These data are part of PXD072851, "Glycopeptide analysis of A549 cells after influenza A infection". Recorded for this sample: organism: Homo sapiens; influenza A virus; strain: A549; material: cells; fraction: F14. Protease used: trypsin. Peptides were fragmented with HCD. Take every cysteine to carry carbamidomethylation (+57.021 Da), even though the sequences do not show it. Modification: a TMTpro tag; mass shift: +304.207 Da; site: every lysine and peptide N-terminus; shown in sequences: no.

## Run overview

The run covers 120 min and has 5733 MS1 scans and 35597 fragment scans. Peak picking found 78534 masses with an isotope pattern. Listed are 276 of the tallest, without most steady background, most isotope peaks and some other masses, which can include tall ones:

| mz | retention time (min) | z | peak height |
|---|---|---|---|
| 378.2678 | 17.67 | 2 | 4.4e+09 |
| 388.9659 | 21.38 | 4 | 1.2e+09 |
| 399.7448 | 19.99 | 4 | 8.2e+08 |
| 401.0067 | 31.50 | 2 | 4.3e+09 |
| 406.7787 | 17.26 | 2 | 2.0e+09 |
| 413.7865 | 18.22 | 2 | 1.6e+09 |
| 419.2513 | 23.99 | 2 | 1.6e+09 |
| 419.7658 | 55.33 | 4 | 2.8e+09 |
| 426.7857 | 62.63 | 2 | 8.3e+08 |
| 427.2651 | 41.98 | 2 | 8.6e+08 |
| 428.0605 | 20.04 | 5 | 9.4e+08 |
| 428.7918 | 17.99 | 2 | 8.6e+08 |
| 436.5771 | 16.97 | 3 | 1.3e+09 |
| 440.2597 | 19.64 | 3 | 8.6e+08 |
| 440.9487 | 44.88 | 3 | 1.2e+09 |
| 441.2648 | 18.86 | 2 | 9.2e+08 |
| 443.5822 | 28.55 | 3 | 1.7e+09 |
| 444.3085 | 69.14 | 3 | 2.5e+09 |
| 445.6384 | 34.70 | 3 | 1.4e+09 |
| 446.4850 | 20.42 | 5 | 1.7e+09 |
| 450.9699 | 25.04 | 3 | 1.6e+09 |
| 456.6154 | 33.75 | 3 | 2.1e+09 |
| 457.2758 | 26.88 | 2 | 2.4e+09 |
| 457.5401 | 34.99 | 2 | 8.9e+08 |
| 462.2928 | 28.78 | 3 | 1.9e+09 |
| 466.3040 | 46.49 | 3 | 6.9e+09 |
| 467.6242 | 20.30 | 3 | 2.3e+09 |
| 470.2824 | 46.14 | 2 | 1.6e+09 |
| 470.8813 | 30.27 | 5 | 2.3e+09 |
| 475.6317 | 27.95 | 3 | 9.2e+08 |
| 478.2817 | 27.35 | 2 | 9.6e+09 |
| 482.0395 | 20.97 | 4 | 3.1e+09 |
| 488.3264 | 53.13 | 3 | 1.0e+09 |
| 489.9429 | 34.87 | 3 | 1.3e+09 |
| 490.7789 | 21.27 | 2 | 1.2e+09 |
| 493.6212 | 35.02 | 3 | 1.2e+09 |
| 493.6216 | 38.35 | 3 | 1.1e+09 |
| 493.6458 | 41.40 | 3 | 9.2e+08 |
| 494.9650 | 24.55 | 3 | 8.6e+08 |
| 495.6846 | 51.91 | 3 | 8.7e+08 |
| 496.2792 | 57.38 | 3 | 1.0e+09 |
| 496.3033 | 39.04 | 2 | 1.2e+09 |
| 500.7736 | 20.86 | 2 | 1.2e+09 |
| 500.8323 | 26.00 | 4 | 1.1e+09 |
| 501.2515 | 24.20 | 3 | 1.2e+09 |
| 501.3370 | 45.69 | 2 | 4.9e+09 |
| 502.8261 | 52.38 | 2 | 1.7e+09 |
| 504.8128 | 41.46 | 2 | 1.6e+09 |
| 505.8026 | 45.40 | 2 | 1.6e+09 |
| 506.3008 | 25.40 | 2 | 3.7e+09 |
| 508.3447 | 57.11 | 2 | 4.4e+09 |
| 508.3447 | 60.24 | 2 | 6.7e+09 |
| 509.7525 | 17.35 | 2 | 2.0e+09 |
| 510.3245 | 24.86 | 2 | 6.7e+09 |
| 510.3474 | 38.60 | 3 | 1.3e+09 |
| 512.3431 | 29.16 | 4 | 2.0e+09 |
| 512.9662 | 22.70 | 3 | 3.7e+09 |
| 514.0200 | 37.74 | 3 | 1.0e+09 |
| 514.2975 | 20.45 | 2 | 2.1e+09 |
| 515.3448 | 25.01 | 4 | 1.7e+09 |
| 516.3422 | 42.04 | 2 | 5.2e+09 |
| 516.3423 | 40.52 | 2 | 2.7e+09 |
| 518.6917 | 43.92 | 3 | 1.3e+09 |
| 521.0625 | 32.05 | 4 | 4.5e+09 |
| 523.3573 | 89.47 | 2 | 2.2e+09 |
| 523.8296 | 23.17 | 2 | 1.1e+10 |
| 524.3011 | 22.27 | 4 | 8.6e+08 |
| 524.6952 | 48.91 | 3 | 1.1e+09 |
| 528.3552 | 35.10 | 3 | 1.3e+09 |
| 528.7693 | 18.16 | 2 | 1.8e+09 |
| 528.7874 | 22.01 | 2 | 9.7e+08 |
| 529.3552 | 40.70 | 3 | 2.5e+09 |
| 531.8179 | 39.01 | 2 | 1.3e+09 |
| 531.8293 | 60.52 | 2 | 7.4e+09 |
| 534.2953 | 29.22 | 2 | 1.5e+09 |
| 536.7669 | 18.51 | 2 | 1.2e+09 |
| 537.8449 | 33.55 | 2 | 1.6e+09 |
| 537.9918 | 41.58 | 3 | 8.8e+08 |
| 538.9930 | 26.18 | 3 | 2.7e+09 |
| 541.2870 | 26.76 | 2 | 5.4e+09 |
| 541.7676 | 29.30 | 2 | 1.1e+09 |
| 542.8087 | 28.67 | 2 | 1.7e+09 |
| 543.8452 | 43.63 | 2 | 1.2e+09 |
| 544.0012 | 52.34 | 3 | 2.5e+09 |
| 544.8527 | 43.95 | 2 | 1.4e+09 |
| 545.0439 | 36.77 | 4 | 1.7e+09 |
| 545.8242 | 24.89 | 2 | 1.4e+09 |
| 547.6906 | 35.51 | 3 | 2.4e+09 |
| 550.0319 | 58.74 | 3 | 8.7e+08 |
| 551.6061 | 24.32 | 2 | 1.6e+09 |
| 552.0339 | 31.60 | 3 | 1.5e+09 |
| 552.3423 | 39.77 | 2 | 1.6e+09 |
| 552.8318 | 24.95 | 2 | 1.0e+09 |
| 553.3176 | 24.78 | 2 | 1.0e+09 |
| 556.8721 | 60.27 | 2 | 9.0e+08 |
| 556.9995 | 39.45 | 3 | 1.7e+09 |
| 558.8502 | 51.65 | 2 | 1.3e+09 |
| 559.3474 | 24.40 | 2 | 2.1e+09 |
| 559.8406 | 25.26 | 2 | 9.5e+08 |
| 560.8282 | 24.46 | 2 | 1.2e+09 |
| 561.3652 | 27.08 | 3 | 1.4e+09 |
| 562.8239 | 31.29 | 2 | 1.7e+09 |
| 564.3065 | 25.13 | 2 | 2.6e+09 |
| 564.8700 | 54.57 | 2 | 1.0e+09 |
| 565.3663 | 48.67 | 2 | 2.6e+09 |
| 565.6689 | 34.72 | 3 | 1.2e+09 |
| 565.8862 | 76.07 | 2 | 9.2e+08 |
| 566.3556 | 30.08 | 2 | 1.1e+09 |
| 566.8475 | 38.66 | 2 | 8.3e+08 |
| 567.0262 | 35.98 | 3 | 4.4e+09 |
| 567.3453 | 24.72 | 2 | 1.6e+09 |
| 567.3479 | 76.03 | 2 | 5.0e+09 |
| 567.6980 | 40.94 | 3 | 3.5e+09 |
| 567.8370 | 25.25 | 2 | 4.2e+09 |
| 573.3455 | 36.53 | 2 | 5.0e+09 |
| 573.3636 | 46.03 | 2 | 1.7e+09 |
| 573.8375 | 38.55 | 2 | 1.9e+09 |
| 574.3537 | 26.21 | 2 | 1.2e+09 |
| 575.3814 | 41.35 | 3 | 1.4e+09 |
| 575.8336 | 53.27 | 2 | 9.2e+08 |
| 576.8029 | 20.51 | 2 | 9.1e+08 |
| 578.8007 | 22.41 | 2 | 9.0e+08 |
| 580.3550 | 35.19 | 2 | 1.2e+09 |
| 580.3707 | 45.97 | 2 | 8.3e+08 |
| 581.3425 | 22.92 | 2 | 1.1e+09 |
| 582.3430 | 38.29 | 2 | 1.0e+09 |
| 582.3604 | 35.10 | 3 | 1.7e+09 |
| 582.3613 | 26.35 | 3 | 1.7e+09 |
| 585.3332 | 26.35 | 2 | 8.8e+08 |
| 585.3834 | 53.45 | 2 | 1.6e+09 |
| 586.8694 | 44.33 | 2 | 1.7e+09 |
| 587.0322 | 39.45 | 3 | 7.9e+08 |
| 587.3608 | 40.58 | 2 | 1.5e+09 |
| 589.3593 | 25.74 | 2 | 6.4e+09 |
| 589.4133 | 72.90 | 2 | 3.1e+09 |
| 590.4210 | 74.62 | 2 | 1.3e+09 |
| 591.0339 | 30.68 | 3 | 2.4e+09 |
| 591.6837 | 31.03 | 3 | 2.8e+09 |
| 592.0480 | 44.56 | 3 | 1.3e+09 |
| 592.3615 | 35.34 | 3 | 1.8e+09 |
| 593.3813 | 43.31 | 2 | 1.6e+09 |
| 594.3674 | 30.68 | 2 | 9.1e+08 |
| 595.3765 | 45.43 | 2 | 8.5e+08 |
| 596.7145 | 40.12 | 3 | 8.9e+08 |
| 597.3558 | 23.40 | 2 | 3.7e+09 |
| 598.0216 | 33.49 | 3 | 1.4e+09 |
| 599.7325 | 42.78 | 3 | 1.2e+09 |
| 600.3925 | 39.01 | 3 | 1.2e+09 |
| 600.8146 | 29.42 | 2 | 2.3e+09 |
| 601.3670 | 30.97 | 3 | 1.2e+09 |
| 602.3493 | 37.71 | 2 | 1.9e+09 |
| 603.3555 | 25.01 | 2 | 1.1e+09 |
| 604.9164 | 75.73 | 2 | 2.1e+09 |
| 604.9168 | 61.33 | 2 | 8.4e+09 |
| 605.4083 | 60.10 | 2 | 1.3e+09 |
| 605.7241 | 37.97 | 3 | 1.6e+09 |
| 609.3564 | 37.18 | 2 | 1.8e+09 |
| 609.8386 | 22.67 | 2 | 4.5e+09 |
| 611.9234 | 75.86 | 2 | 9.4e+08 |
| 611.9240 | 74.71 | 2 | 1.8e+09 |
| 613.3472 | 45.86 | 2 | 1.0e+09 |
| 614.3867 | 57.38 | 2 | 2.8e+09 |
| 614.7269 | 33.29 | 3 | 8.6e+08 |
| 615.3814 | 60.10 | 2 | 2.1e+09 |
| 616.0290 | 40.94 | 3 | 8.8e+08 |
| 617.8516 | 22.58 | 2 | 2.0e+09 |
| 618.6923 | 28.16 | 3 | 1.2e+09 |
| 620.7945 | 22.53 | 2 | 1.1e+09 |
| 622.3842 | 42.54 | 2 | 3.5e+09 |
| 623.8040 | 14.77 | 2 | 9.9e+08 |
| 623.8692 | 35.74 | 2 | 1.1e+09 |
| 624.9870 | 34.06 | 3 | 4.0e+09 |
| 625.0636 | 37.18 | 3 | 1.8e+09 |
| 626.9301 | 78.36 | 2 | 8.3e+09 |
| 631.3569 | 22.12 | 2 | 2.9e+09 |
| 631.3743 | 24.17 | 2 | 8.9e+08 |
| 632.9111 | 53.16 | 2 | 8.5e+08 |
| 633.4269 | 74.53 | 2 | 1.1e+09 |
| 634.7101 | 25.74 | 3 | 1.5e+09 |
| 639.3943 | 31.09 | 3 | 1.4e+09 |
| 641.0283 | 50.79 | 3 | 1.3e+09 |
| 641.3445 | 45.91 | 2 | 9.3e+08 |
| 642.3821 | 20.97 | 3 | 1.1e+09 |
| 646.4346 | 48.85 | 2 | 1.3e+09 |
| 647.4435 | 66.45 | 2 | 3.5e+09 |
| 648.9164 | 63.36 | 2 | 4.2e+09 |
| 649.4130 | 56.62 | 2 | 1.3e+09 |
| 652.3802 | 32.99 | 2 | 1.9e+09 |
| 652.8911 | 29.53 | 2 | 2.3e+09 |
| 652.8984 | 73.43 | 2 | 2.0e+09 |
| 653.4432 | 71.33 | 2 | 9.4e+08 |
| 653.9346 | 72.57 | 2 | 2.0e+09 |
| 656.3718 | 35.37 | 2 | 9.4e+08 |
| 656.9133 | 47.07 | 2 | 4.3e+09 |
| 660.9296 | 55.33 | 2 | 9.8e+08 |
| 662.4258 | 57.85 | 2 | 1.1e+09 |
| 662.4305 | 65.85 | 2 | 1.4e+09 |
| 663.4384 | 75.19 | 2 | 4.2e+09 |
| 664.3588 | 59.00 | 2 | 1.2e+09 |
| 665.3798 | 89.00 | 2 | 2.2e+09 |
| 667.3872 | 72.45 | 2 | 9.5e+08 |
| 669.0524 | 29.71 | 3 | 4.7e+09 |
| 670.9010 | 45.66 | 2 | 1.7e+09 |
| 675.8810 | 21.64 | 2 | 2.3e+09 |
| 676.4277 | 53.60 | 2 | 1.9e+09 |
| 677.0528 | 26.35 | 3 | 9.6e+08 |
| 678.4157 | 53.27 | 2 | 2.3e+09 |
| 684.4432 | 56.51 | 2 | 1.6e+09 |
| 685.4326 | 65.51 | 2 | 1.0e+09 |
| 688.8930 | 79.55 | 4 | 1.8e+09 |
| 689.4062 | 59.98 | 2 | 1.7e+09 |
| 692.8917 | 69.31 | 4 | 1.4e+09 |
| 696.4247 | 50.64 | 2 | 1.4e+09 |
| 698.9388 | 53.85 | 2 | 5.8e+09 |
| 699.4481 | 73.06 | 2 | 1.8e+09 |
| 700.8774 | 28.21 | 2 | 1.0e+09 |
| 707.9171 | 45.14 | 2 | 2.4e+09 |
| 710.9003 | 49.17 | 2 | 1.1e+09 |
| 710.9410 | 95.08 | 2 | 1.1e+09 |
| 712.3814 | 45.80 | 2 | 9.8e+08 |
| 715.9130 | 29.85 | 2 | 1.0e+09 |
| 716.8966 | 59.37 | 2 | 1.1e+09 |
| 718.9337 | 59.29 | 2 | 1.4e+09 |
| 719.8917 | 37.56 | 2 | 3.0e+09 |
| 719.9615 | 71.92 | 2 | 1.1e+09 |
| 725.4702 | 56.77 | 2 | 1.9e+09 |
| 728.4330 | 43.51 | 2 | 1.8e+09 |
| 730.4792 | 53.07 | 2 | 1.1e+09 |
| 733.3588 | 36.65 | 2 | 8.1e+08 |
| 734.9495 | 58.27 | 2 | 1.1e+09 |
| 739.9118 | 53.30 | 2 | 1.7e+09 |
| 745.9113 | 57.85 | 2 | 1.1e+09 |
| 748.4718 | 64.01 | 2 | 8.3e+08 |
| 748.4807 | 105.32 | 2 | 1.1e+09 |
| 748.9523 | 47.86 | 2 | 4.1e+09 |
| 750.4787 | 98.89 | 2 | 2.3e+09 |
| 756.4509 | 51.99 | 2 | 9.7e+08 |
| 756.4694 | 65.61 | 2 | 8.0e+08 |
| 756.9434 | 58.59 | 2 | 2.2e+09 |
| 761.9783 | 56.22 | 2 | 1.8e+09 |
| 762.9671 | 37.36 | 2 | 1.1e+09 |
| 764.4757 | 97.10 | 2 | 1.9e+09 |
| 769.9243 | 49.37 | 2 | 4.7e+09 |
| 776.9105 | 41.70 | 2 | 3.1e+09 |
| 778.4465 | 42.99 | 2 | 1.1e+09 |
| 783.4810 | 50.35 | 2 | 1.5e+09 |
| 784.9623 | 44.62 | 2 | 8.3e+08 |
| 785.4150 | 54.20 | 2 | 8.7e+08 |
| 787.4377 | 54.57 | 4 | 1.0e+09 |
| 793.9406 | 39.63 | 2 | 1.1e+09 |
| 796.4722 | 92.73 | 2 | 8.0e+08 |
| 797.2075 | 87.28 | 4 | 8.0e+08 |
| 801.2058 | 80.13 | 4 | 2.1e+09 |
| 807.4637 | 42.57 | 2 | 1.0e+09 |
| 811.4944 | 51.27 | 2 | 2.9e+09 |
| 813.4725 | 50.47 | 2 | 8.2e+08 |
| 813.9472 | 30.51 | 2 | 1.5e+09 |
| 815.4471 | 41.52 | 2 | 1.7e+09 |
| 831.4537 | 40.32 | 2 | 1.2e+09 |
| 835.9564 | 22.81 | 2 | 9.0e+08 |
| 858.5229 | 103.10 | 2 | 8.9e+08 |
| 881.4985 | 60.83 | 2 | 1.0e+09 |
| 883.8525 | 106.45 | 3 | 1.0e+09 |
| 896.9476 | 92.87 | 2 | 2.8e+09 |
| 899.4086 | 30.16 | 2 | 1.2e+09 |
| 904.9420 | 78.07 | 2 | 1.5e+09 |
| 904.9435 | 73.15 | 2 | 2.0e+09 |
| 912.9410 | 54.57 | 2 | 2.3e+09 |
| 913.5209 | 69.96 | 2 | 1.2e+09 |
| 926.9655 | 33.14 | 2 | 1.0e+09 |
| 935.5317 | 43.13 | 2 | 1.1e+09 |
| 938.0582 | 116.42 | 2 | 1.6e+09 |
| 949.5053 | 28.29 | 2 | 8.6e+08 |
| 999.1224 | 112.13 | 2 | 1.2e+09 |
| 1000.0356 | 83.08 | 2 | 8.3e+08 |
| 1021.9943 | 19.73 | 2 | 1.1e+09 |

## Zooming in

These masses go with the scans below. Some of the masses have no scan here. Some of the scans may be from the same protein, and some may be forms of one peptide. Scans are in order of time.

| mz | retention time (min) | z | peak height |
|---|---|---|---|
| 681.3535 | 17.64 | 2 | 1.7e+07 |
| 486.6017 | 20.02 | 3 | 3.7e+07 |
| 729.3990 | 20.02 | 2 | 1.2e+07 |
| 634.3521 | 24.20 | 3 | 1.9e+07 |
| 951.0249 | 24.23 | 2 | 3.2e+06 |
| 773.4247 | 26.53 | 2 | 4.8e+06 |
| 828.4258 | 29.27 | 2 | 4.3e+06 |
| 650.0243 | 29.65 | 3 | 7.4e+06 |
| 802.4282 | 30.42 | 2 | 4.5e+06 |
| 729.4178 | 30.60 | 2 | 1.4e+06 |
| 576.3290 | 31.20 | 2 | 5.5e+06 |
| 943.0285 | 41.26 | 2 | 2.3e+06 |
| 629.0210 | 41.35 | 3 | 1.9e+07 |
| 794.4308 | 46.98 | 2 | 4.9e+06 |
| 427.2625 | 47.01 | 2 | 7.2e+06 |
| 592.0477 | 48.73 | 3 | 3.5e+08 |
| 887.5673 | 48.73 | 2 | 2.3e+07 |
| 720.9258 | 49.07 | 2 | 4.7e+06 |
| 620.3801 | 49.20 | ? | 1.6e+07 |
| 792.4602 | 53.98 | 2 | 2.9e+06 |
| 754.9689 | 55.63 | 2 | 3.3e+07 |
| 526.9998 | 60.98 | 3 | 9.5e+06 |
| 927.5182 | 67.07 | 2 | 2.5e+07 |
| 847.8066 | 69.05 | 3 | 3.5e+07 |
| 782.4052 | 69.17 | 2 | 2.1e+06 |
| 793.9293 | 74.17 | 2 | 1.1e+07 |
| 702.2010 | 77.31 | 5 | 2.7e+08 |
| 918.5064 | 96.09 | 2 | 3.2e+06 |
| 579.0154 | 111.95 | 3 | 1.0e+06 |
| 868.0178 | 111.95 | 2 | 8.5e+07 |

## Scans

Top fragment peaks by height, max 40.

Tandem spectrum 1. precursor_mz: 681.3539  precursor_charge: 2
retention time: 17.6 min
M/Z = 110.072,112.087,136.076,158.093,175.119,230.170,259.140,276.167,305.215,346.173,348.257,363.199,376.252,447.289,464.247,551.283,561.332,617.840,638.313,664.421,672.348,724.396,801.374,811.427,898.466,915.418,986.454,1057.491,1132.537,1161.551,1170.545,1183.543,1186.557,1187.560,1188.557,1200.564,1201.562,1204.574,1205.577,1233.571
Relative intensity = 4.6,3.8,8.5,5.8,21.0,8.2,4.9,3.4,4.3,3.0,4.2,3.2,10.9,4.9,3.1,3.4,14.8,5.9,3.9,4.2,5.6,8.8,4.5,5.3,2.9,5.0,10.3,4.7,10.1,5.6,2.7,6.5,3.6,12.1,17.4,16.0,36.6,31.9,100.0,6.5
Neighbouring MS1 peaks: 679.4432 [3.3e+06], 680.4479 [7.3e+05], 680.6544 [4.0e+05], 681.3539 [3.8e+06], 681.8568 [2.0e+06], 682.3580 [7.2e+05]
Peak assignments:
175.119,y1 +R
276.167,y2 +T
363.199,y3 +S
464.247,y4 +T
551.283,y5 +S
638.313,y6 +S
801.374,y7 +Y
915.418,y8 +N
986.454,y9 +A
376.252,b1 +A
447.289,b2 +A
561.332,b3 +N
724.396,b4 +Y
811.427,b5 +S
898.466,b6 +S
158.093,y1-17
259.140,y2-17
346.173,y3-17
348.257,a1
672.348,p-18^2
112.087,Imm-R-17
136.076,Imm-Y
305.215,tag ion
Candidate: AANYSSTSTR
Certainty: 0.99
From: Transmembrane protein 43 (TMEM43, Q9BTV4)

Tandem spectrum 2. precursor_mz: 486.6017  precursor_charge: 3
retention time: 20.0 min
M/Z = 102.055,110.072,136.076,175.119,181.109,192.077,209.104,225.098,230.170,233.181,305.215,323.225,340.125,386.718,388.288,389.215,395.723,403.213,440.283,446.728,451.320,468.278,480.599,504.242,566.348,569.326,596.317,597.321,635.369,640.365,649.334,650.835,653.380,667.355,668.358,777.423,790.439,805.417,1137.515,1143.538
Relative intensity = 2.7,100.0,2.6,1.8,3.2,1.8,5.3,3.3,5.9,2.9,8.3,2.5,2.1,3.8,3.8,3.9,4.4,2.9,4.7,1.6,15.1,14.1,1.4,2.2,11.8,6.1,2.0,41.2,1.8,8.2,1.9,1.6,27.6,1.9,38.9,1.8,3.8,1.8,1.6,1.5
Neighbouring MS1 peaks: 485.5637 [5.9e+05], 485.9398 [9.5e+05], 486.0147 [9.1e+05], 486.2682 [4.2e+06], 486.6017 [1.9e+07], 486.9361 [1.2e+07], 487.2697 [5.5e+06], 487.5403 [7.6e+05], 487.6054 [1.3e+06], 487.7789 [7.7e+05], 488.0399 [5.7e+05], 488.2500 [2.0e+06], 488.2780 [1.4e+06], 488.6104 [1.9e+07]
Peak assignments:
451.320,y1 +K
566.348,y2 +D
653.380,y3 +S
790.439,y4 +H
395.723,y4^2
468.278,b1 +Y
597.321,b2 +E
668.358,b3 +A
805.417,b4 +H
403.213,b4^2
446.728,b5^2 +S
504.242,b6^2 +D
635.369,y3-18
386.718,y4-18^2
440.283,a1
569.326,a2
640.365,a3
777.423,a4
480.599,p-18^3
181.109,AH-28 internal
209.104,AH internal
225.098,HS internal
340.125,HSD internal
102.055,Imm-E
110.072,Imm-H
136.076,Imm-Y
305.215,tag ion
Candidate: YEAHSDK
Certainty: 0.99
From: Vacuolar protein sorting-associated protein 4A (VPS4A, Q9UN37)

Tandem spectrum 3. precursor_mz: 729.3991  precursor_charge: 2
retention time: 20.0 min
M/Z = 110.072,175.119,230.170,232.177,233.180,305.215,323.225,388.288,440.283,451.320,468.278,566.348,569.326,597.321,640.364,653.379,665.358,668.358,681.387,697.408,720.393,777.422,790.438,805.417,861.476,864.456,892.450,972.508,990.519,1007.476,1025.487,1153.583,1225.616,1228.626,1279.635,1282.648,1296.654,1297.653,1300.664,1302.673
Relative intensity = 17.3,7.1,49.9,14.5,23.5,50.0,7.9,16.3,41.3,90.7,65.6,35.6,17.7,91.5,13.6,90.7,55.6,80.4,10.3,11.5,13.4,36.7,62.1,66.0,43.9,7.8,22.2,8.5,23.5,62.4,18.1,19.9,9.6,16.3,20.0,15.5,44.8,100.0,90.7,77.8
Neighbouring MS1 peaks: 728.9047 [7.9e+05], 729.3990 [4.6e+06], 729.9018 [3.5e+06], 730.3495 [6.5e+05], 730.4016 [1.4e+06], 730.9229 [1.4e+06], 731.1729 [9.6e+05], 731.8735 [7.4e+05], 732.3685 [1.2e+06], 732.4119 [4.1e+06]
The same neutral mass as scan 2, at another charge and at about the same time. Shared peaks include scan 2's b1, b2, b3, b4, y1, y2, y3 and y4.
Peak assignments:
451.320,y1 +K
566.348,y2 +D
653.379,y3 +S
790.438,y4 +H
861.476,y5 +A
990.519,y6 +E
468.278,b1 +Y
597.321,b2 +E
668.358,b3 +A
805.417,b4 +H
892.450,b5 +S
1007.476,b6 +D
972.508,y6-18
440.283,a1
569.326,a2
640.364,a3
777.422,a4
864.456,a5
720.393,p-18^2
110.072,Imm-H
305.215,tag ion
Candidate: YEAHSDK
Certainty: 0.99
From: Vacuolar protein sorting-associated protein 4A (VPS4A, Q9UN37)

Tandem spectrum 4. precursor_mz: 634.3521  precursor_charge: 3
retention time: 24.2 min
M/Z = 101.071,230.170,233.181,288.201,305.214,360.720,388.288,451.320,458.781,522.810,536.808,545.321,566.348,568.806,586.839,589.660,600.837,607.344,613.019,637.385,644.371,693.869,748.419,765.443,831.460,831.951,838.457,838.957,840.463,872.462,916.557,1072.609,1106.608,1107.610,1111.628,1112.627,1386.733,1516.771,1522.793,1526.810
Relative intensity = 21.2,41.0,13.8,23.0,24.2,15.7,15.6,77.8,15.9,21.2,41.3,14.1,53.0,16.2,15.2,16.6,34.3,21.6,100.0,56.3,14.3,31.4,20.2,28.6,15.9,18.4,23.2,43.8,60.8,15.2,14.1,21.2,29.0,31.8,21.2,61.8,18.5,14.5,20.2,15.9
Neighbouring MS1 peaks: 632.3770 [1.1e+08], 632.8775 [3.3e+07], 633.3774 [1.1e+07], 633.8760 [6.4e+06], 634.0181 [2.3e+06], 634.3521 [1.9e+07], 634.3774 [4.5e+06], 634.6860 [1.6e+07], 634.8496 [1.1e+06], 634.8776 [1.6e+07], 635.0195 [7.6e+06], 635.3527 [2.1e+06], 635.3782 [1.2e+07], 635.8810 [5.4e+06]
Peak assignments:
451.320,y1 +K
566.348,y2 +D
637.385,y3 +A
765.443,y4 +Q
568.806,b7^2
644.371,b3-17
831.460,b5-64
1072.609,b7-64
1386.733,b10-64
613.019,p-64^3
101.071,Imm-Q
305.214,tag ion
Candidate: RAESM[+15.9949]LQQADK
Certainty: 0.99
From: Plastin-3 (PLS3, P13797)

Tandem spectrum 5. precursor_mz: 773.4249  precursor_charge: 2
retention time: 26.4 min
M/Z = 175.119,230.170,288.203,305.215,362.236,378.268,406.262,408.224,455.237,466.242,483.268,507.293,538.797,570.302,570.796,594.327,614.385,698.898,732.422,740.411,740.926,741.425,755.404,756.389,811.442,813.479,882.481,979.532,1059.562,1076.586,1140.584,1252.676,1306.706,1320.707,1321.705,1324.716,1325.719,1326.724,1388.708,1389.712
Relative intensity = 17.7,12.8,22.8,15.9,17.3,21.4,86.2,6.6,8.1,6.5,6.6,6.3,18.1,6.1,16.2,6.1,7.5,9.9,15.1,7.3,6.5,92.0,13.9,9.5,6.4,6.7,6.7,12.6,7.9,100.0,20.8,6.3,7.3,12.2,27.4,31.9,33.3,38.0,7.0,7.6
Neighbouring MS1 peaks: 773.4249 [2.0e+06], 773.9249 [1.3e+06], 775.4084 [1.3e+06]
Peak assignments:
175.119,y1 +R
1140.584,y11
570.796,y11^2
406.262,b1 +T
813.479,b6
483.268,y4-64
570.302,y5-64
740.411,y7-64
811.442,y8-64
882.481,y9-64
979.532,y10-64
1076.586,y11-64
538.797,y11-64^2
378.268,a1
741.425,p-64^2
408.224,PPAAA internal
507.293,PPAAAV internal
305.215,tag ion
Candidate: TPPAAAVSPM[+15.9949]QR
Certainty: 0.90
From: Cytospin-A (SPECC1L, Q69YQ0)

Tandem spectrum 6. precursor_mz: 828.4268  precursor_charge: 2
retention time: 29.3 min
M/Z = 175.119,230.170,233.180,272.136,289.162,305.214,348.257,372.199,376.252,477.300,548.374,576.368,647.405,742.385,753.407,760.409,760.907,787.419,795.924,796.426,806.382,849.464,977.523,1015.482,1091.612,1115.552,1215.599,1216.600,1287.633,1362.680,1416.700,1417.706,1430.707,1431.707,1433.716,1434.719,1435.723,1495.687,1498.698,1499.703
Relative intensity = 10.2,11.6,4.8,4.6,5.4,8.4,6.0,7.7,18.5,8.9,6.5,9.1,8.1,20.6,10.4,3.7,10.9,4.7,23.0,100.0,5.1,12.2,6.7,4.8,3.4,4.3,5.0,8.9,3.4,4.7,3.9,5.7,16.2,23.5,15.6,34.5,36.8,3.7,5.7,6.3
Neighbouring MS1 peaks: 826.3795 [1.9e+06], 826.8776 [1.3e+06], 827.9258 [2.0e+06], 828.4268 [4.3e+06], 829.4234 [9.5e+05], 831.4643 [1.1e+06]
Peak assignments:
175.119,y1 +R
289.162,y2 +N
806.382,y6
376.252,b1 +A
477.300,b2 +T
576.368,b3 +V
647.405,b4 +A
849.464,b6 +SD
977.523,b7 +Q
272.136,y2-17
372.199,y3-64
742.385,y6-64
1015.482,y9-64
1215.599,y11-64
348.257,a1
548.374,a3
795.924,p-64^2
305.214,tag ion
796.426,p-64^2 isotope
1216.600,y11-64 isotope
Candidate: ATVASDQIEM[+15.9949]NR with an M+1 precursor
Certainty: 0.99
From: Cytospin-A (SPECC1L, Q69YQ0)

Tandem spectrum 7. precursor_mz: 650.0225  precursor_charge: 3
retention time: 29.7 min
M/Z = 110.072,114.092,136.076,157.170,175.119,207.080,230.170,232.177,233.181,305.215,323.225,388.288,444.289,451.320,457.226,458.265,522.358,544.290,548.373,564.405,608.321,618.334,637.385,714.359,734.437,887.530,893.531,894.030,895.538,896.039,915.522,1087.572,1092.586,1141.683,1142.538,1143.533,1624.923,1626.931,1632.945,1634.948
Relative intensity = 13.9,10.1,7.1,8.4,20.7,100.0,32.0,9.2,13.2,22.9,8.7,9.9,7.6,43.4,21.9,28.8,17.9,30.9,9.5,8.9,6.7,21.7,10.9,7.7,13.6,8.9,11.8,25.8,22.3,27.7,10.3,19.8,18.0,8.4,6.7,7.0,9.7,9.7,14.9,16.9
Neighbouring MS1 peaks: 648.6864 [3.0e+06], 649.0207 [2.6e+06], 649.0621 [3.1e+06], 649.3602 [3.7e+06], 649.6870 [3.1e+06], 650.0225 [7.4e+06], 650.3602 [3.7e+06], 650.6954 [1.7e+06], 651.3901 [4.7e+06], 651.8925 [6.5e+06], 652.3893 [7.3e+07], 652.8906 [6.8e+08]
Peak assignments: none
Candidate: no reliable match

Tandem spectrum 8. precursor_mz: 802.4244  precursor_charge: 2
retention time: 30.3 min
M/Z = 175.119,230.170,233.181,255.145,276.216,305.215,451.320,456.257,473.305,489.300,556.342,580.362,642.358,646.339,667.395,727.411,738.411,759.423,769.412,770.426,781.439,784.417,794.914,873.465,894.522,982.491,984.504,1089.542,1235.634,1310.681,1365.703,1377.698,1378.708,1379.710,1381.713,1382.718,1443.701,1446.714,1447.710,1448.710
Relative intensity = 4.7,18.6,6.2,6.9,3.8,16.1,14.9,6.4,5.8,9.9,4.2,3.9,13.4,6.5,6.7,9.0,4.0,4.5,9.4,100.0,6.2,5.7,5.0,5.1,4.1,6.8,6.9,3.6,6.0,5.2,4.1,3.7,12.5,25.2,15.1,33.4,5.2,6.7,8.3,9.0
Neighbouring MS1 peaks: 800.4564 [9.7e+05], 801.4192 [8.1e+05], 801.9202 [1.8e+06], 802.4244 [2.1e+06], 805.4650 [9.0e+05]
Peak assignments:
451.320,y1 +K
580.362,y2 +E
667.395,y3 +S
781.439,y4 +N
894.522,y5 +L
646.339,b3-64
759.423,b4-64
873.465,b5-64
1089.542,b7-64
770.426,p-64^2
305.215,tag ion
Candidate: M[+15.9949]EELNSEK
Certainty: 0.90
From: Glycogen debranching enzyme (AGL, P35573)

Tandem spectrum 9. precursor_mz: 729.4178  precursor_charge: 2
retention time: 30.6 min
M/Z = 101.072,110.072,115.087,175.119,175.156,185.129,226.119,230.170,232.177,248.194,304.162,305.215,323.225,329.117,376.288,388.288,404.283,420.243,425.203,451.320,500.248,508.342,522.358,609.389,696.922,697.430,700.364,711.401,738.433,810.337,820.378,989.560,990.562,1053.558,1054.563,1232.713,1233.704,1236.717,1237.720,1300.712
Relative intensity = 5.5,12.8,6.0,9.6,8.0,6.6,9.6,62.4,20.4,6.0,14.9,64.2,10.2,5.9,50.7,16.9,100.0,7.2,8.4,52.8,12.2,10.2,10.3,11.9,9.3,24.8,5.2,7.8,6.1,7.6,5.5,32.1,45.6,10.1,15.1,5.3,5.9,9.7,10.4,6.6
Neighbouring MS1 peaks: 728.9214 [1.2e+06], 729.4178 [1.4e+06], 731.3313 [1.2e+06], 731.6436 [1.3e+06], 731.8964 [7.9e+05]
Peak assignments:
451.320,y1 +K
522.358,y2 +A
609.389,y3 +S
738.433,y4 +E
1053.558,y7 +PAM[+15.9949]
404.283,b1 +V
989.560,y7-64
376.288,a1
696.922,p-64^2
305.215,tag ion
697.430,p-64^2 isotope
990.562,y7-64 isotope
1054.563,y7 isotope
Candidate: VPAM[+15.9949]ESAK with an M+1 precursor
Certainty: 0.90
From: Cytospin-A (SPECC1L, Q69YQ0)

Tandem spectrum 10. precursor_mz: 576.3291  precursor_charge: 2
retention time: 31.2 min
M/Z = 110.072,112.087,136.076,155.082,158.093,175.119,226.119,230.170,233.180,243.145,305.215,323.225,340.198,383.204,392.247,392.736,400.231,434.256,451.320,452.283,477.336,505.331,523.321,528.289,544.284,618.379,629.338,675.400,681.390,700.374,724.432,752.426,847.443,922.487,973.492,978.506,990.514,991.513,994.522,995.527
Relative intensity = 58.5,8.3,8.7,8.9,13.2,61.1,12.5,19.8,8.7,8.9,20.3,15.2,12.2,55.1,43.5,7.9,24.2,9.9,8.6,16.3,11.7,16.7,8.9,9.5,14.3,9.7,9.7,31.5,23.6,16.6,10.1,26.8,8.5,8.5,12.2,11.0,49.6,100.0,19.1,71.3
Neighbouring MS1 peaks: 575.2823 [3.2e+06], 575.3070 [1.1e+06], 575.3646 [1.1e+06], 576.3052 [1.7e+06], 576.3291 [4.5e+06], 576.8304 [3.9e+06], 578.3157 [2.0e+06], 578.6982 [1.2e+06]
Peak assignments:
175.119,y1 +R
400.231,y4 +PGA
528.289,y6 +GA
629.338,y7 +T
700.374,y8 +A
452.283,b1 +F
523.321,b2 +A
681.390,b4 +TG
752.426,b5 +A
158.093,y1-17
383.204,y4-17
724.432,a5
226.119,GAP internal
112.087,Imm-R-17
305.215,tag ion
Candidate: FATGAPGAR
Certainty: 0.99
From: E3 ubiquitin-protein ligase TM129 (TMEM129, A0AVI4)

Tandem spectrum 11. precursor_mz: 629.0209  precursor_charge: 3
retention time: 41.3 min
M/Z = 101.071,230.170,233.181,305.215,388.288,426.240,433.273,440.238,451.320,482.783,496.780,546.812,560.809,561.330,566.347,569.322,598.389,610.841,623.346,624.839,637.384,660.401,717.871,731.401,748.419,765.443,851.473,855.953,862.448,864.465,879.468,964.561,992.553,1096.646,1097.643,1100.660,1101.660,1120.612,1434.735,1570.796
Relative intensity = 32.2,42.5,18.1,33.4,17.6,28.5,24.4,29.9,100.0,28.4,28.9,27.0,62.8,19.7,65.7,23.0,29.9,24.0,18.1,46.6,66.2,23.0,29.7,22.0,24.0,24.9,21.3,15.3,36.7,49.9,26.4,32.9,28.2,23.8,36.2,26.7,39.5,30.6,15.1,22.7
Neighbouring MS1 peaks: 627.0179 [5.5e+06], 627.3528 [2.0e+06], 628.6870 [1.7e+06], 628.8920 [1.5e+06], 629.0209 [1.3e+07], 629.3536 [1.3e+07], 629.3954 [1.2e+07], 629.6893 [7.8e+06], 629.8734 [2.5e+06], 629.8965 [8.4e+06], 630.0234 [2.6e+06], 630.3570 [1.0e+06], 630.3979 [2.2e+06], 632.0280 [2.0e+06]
Against scan 4, the neutral mass is about 15.99 Da lighter. The peaks in common include scan 4's y1, y2, y3 and y4. Moved by the same mass, divided by the ion's charge: scan 4's b7^2 to 560.809.
Peak assignments:
451.320,y1 +K
566.347,y2 +D
637.384,y3 +A
765.443,y4 +Q
569.322,y7^2 +MLQ
879.468,b5
440.238,b5^2
992.553,b6 +L
496.780,b6^2
1120.612,b7 +Q
560.809,b7^2
624.839,b8^2 +Q
1434.735,b10 +AD
717.871,b10^2
731.401,b4-17
862.448,b5-17
851.473,a5
964.561,a6
623.346,p-17^3
101.071,Imm-Q
305.215,tag ion
Candidate: RAESMLQQADK
Certainty: 0.99
From: Plastin-3 (PLS3, P13797)

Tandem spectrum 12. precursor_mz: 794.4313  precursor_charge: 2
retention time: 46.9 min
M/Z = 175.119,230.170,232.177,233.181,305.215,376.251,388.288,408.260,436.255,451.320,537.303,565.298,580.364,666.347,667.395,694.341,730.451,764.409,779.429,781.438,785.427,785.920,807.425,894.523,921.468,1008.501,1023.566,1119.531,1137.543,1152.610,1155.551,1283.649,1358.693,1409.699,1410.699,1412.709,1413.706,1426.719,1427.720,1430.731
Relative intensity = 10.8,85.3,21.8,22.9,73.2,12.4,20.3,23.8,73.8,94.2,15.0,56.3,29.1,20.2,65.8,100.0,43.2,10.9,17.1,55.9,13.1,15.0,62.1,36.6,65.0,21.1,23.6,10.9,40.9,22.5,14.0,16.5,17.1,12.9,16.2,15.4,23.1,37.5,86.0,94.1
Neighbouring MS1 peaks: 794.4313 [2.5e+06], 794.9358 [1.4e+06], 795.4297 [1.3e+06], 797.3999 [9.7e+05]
Against scan 8, the neutral mass is about 15.99 Da lighter. Recurring here: scan 8's y1, y2, y3, y4 and y5.
Peak assignments:
451.320,y1 +K
580.364,y2 +E
667.395,y3 +S
781.438,y4 +N
894.523,y5 +L
1023.566,y6 +E
1152.610,y7 +E
436.255,b1 +M
565.298,b2 +E
694.341,b3 +E
807.425,b4 +L
921.468,b5 +N
1008.501,b6 +S
1137.543,b7 +E
764.409,y4-17
1119.531,b7-18
408.260,a1
537.303,a2
666.347,a3
779.429,a4
785.427,p-18^2
785.920,p-17^2
305.215,tag ion
Candidate: MEELNSEK
Certainty: 0.99
From: Glycogen debranching enzyme (AGL, P35573)

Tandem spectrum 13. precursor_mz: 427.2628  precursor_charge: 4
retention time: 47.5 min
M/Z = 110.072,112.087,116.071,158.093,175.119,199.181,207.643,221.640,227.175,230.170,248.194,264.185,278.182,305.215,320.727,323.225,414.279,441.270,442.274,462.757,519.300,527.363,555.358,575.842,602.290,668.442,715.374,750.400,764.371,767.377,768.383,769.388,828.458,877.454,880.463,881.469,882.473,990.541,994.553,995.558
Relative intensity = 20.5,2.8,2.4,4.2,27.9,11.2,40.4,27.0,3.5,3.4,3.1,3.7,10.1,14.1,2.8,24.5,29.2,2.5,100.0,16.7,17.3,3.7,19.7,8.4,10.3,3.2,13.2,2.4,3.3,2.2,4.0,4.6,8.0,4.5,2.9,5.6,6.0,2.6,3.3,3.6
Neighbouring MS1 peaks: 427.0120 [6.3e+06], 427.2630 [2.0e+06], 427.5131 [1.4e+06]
Peak assignments:
175.119,y1 +R
519.300,y6^2
575.842,y7^2 +L
555.358,b2 +IH
278.182,b2^2
668.442,b3 +L
158.093,y1-17
527.363,a2
110.072,Imm-H
112.087,Imm-R-17
305.215,tag ion
Candidate: IHLMQNGKR with an M+1 precursor
Certainty: 0.25
From: Synaptotagmin-2 (SYT2, Q8N9I0) (or a close relative), if the peptide is right

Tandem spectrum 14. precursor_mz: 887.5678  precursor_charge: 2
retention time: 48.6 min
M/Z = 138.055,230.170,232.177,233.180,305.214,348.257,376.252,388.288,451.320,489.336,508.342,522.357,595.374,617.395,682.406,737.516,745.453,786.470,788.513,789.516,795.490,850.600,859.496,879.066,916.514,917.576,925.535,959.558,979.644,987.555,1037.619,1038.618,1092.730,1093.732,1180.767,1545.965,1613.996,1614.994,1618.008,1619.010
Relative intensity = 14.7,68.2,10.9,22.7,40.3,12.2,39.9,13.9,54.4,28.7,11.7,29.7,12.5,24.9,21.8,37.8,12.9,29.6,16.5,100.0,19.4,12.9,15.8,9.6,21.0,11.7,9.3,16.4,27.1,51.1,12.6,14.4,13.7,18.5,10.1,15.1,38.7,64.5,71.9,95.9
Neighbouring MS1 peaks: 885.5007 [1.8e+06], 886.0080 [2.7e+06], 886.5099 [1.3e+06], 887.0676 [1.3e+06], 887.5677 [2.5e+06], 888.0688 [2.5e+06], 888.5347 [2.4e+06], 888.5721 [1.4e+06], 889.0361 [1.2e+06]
Peak assignments:
451.320,y1 +K
508.342,y2 +G
595.374,y3 +S
682.406,y4 +S
795.490,y5 +I
1037.619,y7 +LE
737.516,b1 +K
850.600,b2 +L
979.644,b3 +E
1092.730,b4 +I
305.214,tag ion
1038.618,y7 isotope
1093.732,b4 isotope
Candidate: KLEISSGK
Certainty: 0.99
From: Polyribonucleotide nucleotidyltransferase 1, mitochondrial (PNPT1, Q8TCS8)
Probable co-eluting peptide: ALQQNGAPGIAK/2 at m/z 888.54, with b2 489.336, y2 522.357, b3 617.395, b4 745.453, y5 789.516, b5 859.496, b6 916.514, y7 917.576, b7 987.555

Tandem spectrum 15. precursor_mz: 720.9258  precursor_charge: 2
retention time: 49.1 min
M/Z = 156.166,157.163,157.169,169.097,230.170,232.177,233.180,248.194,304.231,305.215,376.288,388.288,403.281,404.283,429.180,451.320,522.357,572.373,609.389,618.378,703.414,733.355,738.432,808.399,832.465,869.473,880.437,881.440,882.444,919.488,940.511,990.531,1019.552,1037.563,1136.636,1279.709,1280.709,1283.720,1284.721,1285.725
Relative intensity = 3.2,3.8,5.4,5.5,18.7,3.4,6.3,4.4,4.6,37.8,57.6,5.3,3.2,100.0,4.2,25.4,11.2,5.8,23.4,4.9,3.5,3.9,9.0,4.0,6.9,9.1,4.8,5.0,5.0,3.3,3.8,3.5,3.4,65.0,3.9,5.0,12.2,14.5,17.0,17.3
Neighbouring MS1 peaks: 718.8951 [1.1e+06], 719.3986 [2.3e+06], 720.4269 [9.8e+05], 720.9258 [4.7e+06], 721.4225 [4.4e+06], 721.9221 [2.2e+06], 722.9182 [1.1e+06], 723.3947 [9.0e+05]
Peak assignments:
451.320,y1 +K
522.357,y2 +A
609.389,y3 +S
738.432,y4 +E
869.473,y5 +M
940.511,y6 +A
1037.563,y7 +P
404.283,b1 +V
572.373,b3 +PA
703.414,b4 +M
919.488,b6 +ES
990.531,b7 +A
1019.552,y7-18
376.288,a1
169.097,PA internal
429.180,PAME internal
305.215,tag ion
Candidate: VPAMESAK
Certainty: 0.99
From: Cytospin-A (SPECC1L, Q69YQ0)

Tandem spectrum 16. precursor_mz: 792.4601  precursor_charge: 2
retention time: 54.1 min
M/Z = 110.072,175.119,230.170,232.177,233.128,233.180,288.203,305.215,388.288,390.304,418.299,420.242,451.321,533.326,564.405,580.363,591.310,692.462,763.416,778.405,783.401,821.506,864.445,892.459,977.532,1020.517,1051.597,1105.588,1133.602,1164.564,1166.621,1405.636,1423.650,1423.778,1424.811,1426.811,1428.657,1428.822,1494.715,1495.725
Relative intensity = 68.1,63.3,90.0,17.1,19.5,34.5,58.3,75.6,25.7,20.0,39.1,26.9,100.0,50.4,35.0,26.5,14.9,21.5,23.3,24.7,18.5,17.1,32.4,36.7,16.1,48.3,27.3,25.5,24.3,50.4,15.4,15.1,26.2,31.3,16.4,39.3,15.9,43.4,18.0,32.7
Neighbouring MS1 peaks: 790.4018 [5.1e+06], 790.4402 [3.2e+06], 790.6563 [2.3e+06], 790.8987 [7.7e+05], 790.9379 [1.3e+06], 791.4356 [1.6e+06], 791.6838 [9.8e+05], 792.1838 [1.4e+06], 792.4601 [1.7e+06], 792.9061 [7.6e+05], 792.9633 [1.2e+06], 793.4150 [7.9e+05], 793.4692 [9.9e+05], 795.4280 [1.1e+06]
Peak assignments:
451.321,y1 +K
564.405,y2 +L
692.462,y3 +Q
821.506,y4 +E
1051.597,y6 +TE
1166.621,y7 +D
418.299,b1 +L
533.326,b2 +D
763.416,b4 +TE
892.459,b5 +E
1020.517,b6 +Q
1133.602,b7 +L
390.304,a1
305.215,tag ion
Candidate: LDTEEQLK
Certainty: 0.99
From: Polyribonucleotide nucleotidyltransferase 1, mitochondrial (PNPT1, Q8TCS8)

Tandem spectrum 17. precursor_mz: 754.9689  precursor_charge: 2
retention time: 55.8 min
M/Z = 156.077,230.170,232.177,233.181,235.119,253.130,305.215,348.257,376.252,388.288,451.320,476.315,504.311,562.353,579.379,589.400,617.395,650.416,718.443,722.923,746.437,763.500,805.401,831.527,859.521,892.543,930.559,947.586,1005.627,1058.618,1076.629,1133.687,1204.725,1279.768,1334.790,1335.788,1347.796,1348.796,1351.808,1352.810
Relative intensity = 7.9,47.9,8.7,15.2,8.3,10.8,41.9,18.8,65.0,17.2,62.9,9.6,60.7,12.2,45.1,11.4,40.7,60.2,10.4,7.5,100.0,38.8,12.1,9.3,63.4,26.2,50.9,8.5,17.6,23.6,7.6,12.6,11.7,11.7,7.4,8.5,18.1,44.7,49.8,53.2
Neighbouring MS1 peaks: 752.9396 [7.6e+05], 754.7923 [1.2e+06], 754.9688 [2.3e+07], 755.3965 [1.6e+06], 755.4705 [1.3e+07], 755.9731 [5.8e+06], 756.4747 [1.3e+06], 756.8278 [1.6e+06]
Peak assignments:
451.320,y1 +K
579.379,y2 +Q
650.416,y3 +A
763.500,y4 +L
892.543,y5 +E
1005.627,y6 +L
1133.687,y7 +Q
376.252,b1 +A
504.311,b2 +Q
617.395,b3 +L
746.437,b4 +E
859.521,b5 +L
930.559,b6 +A
1058.618,b7 +Q
562.353,y2-17
348.257,a1
476.315,a2
589.400,a3
718.443,a4
831.527,a5
305.215,tag ion
Candidate: AQLELAQK
Certainty: 0.99
From: E3 ubiquitin-protein ligase BRE1A (RNF20, Q5VTR2)

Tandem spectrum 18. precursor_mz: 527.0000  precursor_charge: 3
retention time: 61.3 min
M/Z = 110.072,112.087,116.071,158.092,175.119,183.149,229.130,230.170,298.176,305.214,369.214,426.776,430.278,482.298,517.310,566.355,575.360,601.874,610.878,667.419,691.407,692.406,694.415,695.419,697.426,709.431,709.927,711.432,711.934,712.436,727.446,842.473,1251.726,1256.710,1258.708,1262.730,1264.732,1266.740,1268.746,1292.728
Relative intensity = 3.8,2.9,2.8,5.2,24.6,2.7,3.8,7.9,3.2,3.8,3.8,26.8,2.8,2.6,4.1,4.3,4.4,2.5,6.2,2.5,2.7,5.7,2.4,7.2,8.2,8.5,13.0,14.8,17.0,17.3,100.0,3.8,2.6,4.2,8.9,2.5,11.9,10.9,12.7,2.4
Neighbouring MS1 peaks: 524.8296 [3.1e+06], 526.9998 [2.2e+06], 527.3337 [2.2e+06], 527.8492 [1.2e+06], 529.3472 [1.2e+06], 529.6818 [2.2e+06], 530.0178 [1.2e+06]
Peak assignments:
175.119,y1 +R
430.278,y4 +ALA
517.310,y5 +S
727.446,y7 +PL
842.473,y8 +D
426.776,b2^2 +KD
575.360,b5^2 +PLS
610.878,b6^2 +A
667.419,b7^2 +L
158.092,y1-17
229.130,y2-17
709.431,y7-18
566.355,b5-18^2
601.874,b6-18^2
298.176,PLS internal
369.214,PLSA internal
482.298,PLSAL internal
112.087,Imm-R-17
305.214,tag ion
Candidate: KDPLSALAR
Certainty: 0.99
From: Cytospin-A (SPECC1L, Q69YQ0)

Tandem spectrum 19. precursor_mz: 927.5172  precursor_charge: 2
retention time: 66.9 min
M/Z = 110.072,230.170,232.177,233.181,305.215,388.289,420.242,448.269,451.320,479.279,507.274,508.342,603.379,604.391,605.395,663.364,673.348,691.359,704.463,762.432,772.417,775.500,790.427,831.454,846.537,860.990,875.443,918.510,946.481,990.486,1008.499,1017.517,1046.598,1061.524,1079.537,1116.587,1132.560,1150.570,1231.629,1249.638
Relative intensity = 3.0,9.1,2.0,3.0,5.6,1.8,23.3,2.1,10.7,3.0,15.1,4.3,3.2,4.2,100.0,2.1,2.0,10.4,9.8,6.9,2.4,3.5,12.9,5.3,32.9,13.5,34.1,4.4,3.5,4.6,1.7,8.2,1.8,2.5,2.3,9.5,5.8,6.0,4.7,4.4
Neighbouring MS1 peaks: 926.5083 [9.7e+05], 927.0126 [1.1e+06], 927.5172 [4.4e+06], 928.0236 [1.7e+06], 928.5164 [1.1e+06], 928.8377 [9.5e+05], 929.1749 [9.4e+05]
Peak assignments: none
Candidate: no peptide assigned

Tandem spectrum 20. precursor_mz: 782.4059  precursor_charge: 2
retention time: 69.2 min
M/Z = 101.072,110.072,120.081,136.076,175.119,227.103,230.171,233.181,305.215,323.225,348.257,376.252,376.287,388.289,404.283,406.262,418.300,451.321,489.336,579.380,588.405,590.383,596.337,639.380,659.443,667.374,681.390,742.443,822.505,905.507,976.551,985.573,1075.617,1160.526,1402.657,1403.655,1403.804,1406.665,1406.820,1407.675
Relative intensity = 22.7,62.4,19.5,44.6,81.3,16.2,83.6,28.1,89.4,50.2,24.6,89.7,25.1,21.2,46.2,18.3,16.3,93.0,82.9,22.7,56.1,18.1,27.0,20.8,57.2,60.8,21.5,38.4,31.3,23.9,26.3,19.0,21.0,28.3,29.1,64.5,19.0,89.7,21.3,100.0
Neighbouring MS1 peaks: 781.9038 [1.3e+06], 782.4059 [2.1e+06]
Peak assignments:
175.119,y1 +R
404.283,b1 +V
681.390,b3 +YN
376.287,a1
136.076,Imm-Y
305.215,tag ion
Candidate: VYNYMNAVER with an M+1 precursor
Certainty: 0.50
From: Cytospin-A (SPECC1L, Q69YQ0), if the peptide is right

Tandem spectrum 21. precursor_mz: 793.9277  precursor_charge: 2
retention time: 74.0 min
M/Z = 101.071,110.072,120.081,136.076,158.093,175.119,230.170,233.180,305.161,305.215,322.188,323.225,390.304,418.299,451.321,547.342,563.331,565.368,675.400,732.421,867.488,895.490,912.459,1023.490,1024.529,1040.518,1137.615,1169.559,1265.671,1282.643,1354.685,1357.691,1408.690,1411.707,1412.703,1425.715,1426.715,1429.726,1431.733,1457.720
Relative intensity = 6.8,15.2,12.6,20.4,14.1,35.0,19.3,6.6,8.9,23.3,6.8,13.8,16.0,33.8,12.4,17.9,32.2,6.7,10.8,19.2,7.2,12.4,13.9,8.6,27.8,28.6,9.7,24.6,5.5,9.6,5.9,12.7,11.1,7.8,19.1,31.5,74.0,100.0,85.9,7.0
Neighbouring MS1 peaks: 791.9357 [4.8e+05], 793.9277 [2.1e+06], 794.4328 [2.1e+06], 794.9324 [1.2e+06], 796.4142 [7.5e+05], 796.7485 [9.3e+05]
Peak assignments:
175.119,y1 +R
322.188,y2 +F
563.331,y4 +LQ
912.459,y7 +GYE
1040.518,y8 +Q
1169.559,y9 +E
418.299,b1 +L
547.342,b2 +E
675.400,b3 +Q
732.421,b4 +G
895.490,b5 +Y
1024.529,b6 +E
1137.615,b7 +L
1265.671,b8 +Q
158.093,y1-17
305.161,y2-17
1023.490,y8-17
390.304,a1
867.488,a5
101.071,Imm-Q
120.081,Imm-F
136.076,Imm-Y
305.215,tag ion
Candidate: LEQGYELQFR
Certainty: 0.99
From: Glycogen debranching enzyme (AGL, P35573)

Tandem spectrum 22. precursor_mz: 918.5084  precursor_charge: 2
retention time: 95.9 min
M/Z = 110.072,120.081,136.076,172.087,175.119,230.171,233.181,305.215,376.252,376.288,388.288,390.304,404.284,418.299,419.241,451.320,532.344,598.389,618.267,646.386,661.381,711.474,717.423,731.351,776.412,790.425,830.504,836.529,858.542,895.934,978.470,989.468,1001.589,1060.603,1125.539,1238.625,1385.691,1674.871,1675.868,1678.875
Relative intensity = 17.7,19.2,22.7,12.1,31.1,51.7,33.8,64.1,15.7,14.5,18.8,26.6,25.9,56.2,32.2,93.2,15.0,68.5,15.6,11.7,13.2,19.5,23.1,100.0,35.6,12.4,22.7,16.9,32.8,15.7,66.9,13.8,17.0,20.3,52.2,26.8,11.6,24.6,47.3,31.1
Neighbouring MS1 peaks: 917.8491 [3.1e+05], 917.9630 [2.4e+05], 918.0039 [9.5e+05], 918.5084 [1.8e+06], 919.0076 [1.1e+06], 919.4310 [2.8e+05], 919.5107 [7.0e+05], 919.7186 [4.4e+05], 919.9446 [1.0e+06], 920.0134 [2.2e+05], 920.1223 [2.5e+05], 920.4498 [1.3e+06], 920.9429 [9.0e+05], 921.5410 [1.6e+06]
Peak assignments:
451.320,y1 +K
598.389,y2 +F
711.474,y3 +I
858.542,y4 +F
1060.603,y6 +SD
418.299,b1 +L
532.344,b2 +N
661.381,b3 +E
776.412,b4 +D
978.470,b6 +SD
1125.539,b7 +F
1238.625,b8 +I
1385.691,b9 +F
390.304,a1
120.081,Imm-F
305.215,tag ion
Candidate: LNEDSDFIFK
Certainty: 0.99
From: Isoform MEFA of Myocyte-specific enhancer factor 2A (MEF2A, Q02078-2)

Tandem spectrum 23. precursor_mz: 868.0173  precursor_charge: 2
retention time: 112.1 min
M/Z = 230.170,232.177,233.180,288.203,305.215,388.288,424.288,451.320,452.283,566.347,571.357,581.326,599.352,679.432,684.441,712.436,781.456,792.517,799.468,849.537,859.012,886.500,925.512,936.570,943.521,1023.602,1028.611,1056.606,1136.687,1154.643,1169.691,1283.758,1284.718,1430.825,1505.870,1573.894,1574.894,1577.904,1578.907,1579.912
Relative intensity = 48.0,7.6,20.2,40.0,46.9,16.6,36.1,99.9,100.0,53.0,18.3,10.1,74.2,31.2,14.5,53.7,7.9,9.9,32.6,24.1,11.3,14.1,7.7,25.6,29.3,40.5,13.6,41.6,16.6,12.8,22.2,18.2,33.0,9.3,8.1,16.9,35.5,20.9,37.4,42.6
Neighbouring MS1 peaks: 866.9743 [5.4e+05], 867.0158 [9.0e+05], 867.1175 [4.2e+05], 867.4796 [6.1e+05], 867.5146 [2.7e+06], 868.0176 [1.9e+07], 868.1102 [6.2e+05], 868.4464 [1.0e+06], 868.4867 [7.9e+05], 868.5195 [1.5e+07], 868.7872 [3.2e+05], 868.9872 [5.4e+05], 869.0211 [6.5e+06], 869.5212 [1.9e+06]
Peak assignments:
451.320,y1 +K
566.347,y2 +D
679.432,y3 +I
792.517,y4 +L
849.537,y5 +G
936.570,y6 +S
1023.602,y7 +S
1136.687,y8 +L
1283.758,y9 +F
452.283,b1 +F
599.352,b2 +F
712.436,b3 +L
799.468,b4 +S
886.500,b5 +S
943.521,b6 +G
1056.606,b7 +L
1169.691,b8 +I
1284.718,b9 +D
781.456,b4-18
925.512,b6-18
424.288,a1
571.357,a2
684.441,a3
1028.611,a7
859.012,p-18^2
305.215,tag ion
Candidate: FFLSSGLIDK
Certainty: 0.99
From: Transmembrane protein 43 (TMEM43, Q9BTV4)

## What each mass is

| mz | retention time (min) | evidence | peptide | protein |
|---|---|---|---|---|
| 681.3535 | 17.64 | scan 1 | AANYSSTSTR | TMEM43 |
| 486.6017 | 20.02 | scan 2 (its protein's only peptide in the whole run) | YEAHSDK | VPS4A (rests on one peptide) |
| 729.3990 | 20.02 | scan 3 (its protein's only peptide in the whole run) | YEAHSDK | VPS4A (rests on one peptide) |
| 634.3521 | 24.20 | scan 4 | RAESM[+15.9949]LQQADK | PLS3 |
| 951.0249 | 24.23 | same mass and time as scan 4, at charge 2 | RAESM[+15.9949]LQQADK | PLS3 |
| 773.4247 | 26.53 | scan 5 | TPPAAAVSPM[+15.9949]QR | SPECC1L |
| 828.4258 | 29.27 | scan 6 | ATVASDQIEM[+15.9949]NR with an M+1 precursor | SPECC1L |
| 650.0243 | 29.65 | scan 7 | unknown | - |
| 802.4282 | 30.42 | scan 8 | M[+15.9949]EELNSEK | AGL |
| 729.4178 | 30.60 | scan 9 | VPAM[+15.9949]ESAK with an M+1 precursor | SPECC1L |
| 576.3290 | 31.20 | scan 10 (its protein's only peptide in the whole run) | FATGAPGAR | TMEM129 (rests on one peptide) |
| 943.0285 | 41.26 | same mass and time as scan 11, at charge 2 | RAESMLQQADK | PLS3 |
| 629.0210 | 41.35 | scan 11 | RAESMLQQADK | PLS3 |
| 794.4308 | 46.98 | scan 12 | MEELNSEK | AGL |
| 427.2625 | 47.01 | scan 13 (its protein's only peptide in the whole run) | IHLMQNGKR with an M+1 precursor (only a guess) | SYT2 (or a close relative), if the peptide is right (rests on one peptide) |
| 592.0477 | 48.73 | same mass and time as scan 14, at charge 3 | KLEISSGK | PNPT1 |
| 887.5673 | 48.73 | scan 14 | KLEISSGK | PNPT1 |
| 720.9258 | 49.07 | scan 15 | VPAMESAK | SPECC1L |
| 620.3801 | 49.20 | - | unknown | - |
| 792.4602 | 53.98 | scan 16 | LDTEEQLK | PNPT1 |
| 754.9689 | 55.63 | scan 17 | AQLELAQK | RNF20 |
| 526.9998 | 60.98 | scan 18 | KDPLSALAR | SPECC1L |
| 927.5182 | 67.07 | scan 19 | unknown | - |
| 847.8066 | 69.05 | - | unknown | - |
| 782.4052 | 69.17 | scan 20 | VYNYMNAVER with an M+1 precursor (uncertain) | SPECC1L, if the peptide is right |
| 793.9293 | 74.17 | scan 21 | LEQGYELQFR | AGL |
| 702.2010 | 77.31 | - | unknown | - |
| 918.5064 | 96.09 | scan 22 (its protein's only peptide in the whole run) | LNEDSDFIFK | MEF2A (rests on one peptide) |
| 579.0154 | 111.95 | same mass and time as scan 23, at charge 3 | FFLSSGLIDK | TMEM43 |
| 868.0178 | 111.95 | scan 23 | FFLSSGLIDK | TMEM43 |

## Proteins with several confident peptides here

- Scans 1 and 23: 2 peptides of Transmembrane protein 43 (TMEM43, Q9BTV4). These scans cover residues 2-11 and 190-199 of its 400 residues.
- Scans 5, 6, 9, 15 and 18: 4 peptides of Cytospin-A (SPECC1L, Q69YQ0). These scans cover residues 567-578, 874-885, 932-939 and 999-1007 of its 1117 residues. Scan 20 may belong here too.
- Scans 8, 12 and 21: 2 peptides of Glycogen debranching enzyme (AGL, P35573). These scans cover residues 25-34 and 378-385 of its 1532 residues.
- Scans 14 and 16: 2 peptides of Polyribonucleotide nucleotidyltransferase 1, mitochondrial (PNPT1, Q8TCS8). These scans cover residues 55-62 and 318-325 of its 783 residues.